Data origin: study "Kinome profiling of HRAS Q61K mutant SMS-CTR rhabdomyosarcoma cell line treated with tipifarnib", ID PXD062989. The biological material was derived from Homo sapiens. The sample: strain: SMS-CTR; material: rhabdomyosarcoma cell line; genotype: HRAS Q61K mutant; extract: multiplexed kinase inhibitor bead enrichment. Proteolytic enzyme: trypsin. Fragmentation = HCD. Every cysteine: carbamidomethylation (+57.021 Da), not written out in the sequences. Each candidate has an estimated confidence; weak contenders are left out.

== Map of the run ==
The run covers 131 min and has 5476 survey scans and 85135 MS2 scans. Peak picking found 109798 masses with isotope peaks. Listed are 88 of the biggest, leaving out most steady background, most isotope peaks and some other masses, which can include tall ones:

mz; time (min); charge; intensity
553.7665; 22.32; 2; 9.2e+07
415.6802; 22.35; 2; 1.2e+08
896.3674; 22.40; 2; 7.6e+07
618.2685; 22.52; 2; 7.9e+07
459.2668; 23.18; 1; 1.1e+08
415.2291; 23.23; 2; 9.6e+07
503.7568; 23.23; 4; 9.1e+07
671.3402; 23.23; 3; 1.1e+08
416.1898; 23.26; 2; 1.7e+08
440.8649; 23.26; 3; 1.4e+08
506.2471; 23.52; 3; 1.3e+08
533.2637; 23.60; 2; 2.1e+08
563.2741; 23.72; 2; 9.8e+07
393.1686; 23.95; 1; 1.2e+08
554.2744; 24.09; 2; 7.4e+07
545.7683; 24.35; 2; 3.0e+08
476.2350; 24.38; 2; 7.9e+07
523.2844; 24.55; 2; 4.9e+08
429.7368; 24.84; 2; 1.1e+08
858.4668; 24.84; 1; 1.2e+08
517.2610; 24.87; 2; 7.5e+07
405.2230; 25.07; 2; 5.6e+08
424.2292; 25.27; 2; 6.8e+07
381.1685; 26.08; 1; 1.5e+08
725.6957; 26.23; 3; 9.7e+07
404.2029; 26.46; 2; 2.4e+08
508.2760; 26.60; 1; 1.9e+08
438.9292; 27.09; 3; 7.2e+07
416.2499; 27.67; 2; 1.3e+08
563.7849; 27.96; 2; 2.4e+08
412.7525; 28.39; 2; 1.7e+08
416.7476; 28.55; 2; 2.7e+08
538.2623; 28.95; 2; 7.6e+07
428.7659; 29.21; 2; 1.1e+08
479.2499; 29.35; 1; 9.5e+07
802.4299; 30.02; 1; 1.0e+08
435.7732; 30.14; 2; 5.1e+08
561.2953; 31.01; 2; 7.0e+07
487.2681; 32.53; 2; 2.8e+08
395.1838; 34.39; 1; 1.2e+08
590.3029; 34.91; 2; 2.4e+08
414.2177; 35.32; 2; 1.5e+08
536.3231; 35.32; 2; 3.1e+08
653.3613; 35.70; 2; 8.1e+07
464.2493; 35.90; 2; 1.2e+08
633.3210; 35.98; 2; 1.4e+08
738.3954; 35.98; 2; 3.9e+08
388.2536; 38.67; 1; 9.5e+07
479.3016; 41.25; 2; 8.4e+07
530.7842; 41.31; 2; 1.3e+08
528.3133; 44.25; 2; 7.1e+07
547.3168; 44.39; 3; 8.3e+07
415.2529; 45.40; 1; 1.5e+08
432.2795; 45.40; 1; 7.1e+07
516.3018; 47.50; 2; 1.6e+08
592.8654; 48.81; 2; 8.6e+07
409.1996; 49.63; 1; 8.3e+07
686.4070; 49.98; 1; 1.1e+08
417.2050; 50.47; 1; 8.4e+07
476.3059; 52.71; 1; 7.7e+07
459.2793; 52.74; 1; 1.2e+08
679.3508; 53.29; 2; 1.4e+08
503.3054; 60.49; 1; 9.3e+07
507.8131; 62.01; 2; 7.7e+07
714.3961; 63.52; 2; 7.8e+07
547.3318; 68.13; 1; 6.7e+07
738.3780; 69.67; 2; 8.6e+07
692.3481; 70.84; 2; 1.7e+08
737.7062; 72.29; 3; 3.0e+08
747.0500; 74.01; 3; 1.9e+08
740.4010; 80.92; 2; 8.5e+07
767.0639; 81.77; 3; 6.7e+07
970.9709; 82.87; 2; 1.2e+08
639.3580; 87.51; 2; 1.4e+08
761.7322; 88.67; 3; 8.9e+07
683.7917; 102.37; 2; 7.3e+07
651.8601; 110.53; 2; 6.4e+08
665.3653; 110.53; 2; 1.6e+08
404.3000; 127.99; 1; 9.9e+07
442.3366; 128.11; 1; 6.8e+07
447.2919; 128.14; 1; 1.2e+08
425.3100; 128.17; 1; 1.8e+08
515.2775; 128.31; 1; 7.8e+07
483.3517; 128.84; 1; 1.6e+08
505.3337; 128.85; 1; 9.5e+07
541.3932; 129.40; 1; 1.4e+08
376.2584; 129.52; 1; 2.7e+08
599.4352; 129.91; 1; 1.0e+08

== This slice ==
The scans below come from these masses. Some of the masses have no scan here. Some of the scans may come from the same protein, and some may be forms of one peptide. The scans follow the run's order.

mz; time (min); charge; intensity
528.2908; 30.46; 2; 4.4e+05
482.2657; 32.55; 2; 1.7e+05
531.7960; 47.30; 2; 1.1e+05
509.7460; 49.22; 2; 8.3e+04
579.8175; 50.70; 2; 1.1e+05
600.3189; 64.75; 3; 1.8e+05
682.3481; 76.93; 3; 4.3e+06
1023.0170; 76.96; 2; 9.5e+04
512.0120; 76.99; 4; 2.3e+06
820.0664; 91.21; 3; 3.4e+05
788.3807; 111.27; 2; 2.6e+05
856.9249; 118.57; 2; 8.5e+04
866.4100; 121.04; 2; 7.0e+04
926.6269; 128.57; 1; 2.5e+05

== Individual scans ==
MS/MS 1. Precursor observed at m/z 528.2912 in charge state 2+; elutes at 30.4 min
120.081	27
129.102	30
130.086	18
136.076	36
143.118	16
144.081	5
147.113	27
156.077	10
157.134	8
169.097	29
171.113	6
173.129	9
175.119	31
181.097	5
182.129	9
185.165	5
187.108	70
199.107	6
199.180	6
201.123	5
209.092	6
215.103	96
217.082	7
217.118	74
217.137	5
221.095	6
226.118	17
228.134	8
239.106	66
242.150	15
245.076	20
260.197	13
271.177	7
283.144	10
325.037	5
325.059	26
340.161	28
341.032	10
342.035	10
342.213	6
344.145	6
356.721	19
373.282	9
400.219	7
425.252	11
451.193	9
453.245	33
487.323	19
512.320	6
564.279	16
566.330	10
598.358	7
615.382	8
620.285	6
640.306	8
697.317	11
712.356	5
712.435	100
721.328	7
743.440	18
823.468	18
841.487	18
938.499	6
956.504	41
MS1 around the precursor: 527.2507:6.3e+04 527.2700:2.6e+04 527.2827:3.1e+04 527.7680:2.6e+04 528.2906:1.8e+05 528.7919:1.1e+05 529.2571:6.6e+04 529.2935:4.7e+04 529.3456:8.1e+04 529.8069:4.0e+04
Rank 1: VDEPQNLIK (very strong)
Fragment ions:
147.113	y1
260.197	y2
373.282	y3
487.323	y4
615.382	y5
712.435	y6
356.721	y6^2+
956.504	y8
215.103	b2
344.145	b3
129.102	y1-H2O
130.086	y1-NH3
598.358	y5-NH3
823.468	y7-H2O
938.499	y8-H2O
187.108	a2
340.161	internal-PQN
453.245	internal-PQNL
566.330	internal-PQNLI

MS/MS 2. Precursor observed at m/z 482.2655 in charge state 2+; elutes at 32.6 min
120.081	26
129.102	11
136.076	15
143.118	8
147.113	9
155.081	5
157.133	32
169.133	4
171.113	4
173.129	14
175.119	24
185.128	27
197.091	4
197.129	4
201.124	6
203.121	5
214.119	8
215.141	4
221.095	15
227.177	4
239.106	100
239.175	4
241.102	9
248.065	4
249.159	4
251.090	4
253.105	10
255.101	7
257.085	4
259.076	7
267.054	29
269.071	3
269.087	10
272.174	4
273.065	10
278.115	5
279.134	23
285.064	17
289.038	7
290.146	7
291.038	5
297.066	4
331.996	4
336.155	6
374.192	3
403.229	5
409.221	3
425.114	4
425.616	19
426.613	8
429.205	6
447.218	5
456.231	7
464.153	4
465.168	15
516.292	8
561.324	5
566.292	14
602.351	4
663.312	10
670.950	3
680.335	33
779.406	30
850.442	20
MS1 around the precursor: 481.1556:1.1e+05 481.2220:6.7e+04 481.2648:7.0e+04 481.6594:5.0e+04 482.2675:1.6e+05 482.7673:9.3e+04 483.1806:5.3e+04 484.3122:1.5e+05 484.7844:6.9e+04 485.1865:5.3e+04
Rank 1: LAVNYIDR (very strong)
Fragment ions:
175.119	y1
290.146	y2
403.229	y3
566.292	y4
680.335	y5
779.406	y6
850.442	y7
185.128	b2
663.312	y5-NH3
157.133	a2
136.076	immonium Y

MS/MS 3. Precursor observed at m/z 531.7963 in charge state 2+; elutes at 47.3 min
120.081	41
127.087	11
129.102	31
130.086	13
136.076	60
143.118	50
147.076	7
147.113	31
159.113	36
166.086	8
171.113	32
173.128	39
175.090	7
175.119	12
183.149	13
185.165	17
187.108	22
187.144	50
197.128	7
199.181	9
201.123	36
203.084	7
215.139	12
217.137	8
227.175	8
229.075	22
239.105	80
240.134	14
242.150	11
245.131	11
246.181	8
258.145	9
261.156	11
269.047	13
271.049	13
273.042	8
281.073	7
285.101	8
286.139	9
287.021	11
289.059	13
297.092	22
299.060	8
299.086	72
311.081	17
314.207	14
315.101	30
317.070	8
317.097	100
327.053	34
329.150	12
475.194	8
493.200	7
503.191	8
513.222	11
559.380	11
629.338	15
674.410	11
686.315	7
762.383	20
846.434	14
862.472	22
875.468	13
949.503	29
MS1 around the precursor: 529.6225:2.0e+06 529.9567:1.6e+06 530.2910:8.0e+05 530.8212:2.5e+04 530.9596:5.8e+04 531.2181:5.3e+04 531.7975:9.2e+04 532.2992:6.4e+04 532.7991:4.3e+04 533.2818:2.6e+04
Rank 1: LSGMDVTIVK (very strong)
Fragment ions:
147.113	y1
246.181	y2
559.380	y5
674.410	y6
862.472	y8
949.503	y9
201.123	b2
258.145	b3
129.102	y1-H2O
130.086	y1-NH3
240.134	b3-H2O
686.315	b7-H2O
173.128	a2

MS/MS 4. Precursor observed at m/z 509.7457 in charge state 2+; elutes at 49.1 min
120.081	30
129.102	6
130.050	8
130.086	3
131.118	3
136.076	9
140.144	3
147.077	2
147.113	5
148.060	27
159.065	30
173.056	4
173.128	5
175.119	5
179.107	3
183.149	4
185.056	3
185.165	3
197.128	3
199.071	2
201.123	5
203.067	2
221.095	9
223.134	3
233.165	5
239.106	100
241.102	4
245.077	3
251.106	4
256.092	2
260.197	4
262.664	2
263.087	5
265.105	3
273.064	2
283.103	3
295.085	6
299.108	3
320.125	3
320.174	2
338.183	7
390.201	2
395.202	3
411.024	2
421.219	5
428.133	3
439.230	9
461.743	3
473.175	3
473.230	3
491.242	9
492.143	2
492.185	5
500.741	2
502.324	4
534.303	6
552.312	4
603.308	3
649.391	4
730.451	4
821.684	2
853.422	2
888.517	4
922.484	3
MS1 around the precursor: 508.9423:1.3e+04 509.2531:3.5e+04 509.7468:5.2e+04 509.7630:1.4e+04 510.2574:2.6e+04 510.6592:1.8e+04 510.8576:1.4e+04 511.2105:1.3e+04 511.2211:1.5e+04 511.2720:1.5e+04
Rank 1: SLHTLFGDE (very strong)
Fragment ions:
148.060	y1
263.087	y2
201.123	b2
338.183	b3
439.230	b4
552.312	b5
130.050	y1-H2O
245.077	y2-H2O
320.174	b3-H2O
421.219	b4-H2O
534.303	b5-H2O
853.422	b8-H2O
173.128	a2
500.741	parent-H2O^2+
320.125	internal-FGD
120.081	immonium F

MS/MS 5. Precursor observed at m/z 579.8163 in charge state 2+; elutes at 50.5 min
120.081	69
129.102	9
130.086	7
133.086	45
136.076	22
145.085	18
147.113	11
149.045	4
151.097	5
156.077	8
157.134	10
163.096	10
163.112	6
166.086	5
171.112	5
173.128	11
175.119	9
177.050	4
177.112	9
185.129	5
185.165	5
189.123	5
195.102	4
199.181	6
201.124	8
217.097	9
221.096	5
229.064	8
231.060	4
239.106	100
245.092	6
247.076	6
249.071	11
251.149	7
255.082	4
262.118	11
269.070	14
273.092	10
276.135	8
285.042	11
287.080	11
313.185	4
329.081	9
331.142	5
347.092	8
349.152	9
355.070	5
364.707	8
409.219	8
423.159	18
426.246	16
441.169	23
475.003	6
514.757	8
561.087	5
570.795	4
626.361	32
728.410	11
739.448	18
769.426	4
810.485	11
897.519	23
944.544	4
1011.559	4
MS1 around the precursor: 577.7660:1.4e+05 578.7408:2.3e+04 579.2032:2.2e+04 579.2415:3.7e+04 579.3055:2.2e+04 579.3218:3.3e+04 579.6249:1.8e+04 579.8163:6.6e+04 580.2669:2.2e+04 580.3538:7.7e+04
Rank 1: FNSAISLPGPR (very strong)
Fragment ions:
175.119	y1
426.246	y4
626.361	y6
739.448	y7
810.485	y8
897.519	y9
1011.559	y10
262.118	b2
349.152	b3
409.219	y4-NH3
245.092	b2-NH3
331.142	b3-H2O
120.081	immonium F

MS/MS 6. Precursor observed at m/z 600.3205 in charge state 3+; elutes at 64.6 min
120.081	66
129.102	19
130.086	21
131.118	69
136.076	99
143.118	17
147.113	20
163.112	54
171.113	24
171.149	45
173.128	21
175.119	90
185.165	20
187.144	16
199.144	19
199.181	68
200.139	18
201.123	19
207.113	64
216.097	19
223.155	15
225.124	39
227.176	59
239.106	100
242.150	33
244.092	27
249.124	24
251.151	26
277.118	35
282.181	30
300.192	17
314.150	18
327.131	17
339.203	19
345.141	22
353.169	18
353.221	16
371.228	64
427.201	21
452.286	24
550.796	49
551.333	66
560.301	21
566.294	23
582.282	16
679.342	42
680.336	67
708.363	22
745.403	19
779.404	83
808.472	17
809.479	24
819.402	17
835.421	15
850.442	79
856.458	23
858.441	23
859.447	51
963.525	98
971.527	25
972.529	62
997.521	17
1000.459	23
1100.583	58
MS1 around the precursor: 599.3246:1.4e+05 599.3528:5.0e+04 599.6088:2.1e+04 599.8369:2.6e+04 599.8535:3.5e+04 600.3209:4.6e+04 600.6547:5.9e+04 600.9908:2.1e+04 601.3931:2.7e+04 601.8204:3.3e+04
Compared with scan 2, the neutral mass is about 835.42 Da heavier. Shared peaks include scan 2's y1, y4, y5, y6 and y7.
Rank 1: LQNETLHLAVNYIDR (very strong)
Fragment ions:
175.119	y1
566.294	y4
680.336	y5
779.404	y6
850.442	y7
963.525	y8
1100.583	y9
550.796	y9^2+
242.150	b2
225.124	b2-NH3
819.402	b7-NH3
327.131	internal-NET-H2O
345.141	internal-NET
136.076	immonium Y

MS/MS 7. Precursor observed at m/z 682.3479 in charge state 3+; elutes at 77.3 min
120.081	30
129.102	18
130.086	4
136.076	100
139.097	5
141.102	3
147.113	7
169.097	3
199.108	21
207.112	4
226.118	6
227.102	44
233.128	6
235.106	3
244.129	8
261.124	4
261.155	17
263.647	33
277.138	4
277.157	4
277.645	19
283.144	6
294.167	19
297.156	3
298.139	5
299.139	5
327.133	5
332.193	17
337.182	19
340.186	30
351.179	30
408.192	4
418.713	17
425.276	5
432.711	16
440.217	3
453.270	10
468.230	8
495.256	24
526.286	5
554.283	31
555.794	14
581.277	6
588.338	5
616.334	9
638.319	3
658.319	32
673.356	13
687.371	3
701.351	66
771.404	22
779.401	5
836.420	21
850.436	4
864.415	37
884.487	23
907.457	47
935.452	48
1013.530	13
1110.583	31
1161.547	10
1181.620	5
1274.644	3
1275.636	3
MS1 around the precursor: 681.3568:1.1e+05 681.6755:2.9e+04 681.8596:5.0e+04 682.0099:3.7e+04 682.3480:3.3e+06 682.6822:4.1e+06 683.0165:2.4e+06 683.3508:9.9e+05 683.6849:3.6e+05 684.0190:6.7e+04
Rank 1: RHPYFYAPELLYYANK (very strong)
Fragment ions:
147.113	y1
261.155	y2
332.193	y3
495.256	y4
658.319	y5
771.404	y6
884.487	y7
1013.530	y8
1110.583	y9
555.794	y9^2+
1181.620	y10
294.167	b2
554.283	b4
277.645	b4^2+
701.351	b5
351.179	b5^2+
864.415	b6
432.711	b6^2+
935.452	b7
468.230	b7^2+
1161.547	b9
581.277	b9^2+
129.102	y1-H2O
130.086	y1-NH3
244.129	y2-NH3
277.138	b2-NH3
526.286	a4
673.356	a5
836.420	a6
907.457	a7
141.102	internal-AP-CO
169.097	internal-AP
199.108	internal-PE-CO
207.112	internal-YA-CO
227.102	internal-PE
233.128	internal-PY-CO
235.106	internal-YA
261.124	internal-PY
277.157	internal-LY
298.139	internal-APE
299.139	internal-YY-CO
327.133	internal-YY
340.186	internal-PEL
408.192	internal-PYF
440.217	internal-LYY
453.270	internal-PELL
616.334	internal-PELLY
779.401	internal-PELLYY
120.081	immonium F
136.076	immonium Y

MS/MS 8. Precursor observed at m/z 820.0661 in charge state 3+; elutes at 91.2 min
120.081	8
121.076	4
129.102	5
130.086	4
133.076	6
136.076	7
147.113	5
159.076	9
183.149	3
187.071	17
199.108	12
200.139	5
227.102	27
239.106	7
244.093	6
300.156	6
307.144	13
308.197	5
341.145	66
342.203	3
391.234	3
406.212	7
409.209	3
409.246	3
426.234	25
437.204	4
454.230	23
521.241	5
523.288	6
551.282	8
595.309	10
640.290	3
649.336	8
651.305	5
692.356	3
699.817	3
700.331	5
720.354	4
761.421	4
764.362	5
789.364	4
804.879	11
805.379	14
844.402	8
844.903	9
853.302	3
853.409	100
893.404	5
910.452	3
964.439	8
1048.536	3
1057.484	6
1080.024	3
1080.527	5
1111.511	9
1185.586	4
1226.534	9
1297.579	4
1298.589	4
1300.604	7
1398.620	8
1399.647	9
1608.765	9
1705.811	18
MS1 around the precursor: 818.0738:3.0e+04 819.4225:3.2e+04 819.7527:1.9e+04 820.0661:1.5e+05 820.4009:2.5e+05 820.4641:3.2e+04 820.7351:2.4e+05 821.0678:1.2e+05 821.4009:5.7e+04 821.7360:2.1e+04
Rank 1: DAIPENLPPLTADFAEDKDVCK (very strong)
Fragment ions:
147.113	y1
307.144	y2
406.212	y3
521.241	y4
649.336	y5
764.362	y6
893.404	y7
964.439	y8
1111.511	y9
1226.534	y10
1297.579	y11
1398.620	y12
699.817	y12^2+
1608.765	y14
804.879	y14^2+
1705.811	y15
853.409	y15^2+
1080.024	y19^2+
720.354	y19^3+
187.071	b2
300.156	b3
640.290	b6
129.102	y1-H2O
130.086	y1-NH3
844.402	y15-H2O^2+
844.903	y15-NH3^2+
159.076	a2
199.108	internal-PE-CO
227.102	internal-PE
244.093	internal-EN
308.197	internal-LPP
341.145	internal-PEN
409.246	internal-PPLT
454.230	internal-IPEN
551.282	internal-PENLP
595.309	internal-PPLTAD
120.081	immonium F
805.379	y14^2+ isotope
1080.527	y19^2+ isotope
1298.589	y11 isotope

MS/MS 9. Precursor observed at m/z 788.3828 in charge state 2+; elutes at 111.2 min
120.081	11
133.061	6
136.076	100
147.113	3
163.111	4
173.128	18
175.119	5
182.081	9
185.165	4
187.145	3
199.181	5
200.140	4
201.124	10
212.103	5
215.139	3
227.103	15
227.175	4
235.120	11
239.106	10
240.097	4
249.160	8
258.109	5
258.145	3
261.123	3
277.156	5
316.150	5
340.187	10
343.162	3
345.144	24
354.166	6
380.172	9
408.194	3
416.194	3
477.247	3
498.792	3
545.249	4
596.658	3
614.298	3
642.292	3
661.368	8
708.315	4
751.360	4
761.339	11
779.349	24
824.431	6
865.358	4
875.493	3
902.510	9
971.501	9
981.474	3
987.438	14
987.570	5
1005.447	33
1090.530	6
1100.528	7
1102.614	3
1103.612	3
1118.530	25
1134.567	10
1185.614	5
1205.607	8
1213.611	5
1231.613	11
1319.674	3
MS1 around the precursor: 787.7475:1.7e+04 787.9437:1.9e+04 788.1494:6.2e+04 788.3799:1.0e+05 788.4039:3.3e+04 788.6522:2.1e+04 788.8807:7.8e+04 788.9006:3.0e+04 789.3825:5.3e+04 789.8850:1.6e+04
Rank 1: HPYFYAPELLYY (very strong)
Fragment ions:
182.081	y1
345.144	y2
235.120	b2
545.249	b4
708.315	b5
779.349	b6
1005.447	b8
1118.530	b9
1231.613	b10
380.172	b3-H2O
761.339	b6-H2O
987.438	b8-H2O
1100.528	b9-H2O
1213.611	b10-H2O
751.360	a6
1090.530	a9
199.181	internal-LL-CO
227.103	internal-PE
227.175	internal-LL
249.160	internal-LY-CO
261.123	internal-PY
277.156	internal-LY
340.187	internal-PEL
408.194	internal-PYF
642.292	internal-PYFYA
120.081	immonium F
136.076	immonium Y

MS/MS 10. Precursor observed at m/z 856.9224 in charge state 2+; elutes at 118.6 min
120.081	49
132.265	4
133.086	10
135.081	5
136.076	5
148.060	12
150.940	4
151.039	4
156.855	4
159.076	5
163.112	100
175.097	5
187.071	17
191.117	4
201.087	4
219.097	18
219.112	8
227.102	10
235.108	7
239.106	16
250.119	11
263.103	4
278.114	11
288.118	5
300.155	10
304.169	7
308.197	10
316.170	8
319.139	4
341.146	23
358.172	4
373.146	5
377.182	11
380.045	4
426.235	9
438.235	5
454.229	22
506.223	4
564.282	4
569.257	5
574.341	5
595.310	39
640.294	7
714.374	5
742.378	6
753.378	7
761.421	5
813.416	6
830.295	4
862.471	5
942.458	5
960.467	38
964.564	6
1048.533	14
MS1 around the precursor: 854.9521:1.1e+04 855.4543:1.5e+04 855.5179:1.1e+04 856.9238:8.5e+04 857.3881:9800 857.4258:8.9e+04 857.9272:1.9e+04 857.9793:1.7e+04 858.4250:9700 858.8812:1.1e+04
Compared with scan 8, this peptide measures about 745.35 Da lighter. The peaks in common include that scan's b2, b3 and b6. Shifted by that mass: scan 8's y7 to 148.060 (y1 here), y8 to 219.097 (y2 here), y15 to 960.467 (y9 here).
Rank 1: DAIPENLPPLTADFAE (strong)
Fragment ions:
148.060	y1
219.097	y2
960.467	y9
187.071	b2
300.155	b3
640.294	b6
753.378	b7
201.087	y2-H2O
942.458	y9-H2O
159.076	a2
288.118	internal-TAD
308.197	internal-LPP
341.146	internal-PEN
454.229	internal-IPEN
595.310	internal-PPLTAD
120.081	immonium F

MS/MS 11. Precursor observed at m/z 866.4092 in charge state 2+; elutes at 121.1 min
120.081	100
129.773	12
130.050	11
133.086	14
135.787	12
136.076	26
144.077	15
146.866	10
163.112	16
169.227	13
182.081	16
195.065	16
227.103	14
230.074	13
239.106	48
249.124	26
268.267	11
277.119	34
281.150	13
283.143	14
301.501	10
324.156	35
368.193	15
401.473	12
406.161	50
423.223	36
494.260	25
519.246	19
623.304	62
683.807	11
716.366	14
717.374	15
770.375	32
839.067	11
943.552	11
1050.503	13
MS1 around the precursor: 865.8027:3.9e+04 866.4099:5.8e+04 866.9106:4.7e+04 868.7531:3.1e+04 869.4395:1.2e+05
Rank 1: FEEIYPPEVAEFVY (strong)
Fragment ions:
182.081	y1
281.150	y2
277.119	b2
406.161	b3
519.246	b4
249.124	a2
324.156	internal-PPE
423.223	internal-PPEV
494.260	internal-PPEVA
623.304	internal-PPEVAE
120.081	immonium F
136.076	immonium Y

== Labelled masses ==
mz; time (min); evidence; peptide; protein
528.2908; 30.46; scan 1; VDEPQNLIK; ALB of Bos taurus, a contaminant
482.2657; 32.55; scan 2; LAVNYIDR; CCNA2
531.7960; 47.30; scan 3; LSGMDVTIVK; AGK
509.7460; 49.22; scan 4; SLHTLFGDE; ALB of Bos taurus, a contaminant
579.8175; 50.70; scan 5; FNSAISLPGPR; CCNA2
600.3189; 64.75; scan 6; LQNETLHLAVNYIDR; CCNA2
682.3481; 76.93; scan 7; RHPYFYAPELLYYANK; ALB of Bos taurus, a contaminant
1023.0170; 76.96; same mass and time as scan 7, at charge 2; RHPYFYAPELLYYANK; ALB of Bos taurus, a contaminant
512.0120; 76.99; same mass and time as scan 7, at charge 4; RHPYFYAPELLYYANK; ALB of Bos taurus, a contaminant
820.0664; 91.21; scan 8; DAIPENLPPLTADFAEDKDVCK; ALB of Bos taurus, a contaminant
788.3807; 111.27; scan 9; HPYFYAPELLYY; ALB of Bos taurus, a contaminant
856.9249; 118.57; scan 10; DAIPENLPPLTADFAE; ALB of Bos taurus, a contaminant
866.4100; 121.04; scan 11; FEEIYPPEVAEFVY; CCNA2
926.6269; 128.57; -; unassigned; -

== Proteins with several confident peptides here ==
- Scans 1, 4, 7, 8, 9 and 10: 6 peptides of Albumin (ALB, P02769, Bos taurus), a common contaminant. These scans cover residues 89-97, 168-183, 319-340 and 404-412 of its 607 residues.
- Scans 2, 5, 6 and 11: 4 peptides of Cyclin-A2 (CCNA2, P20248). These scans cover residues 128-138, 227-241 and 267-280 of its 432 residues.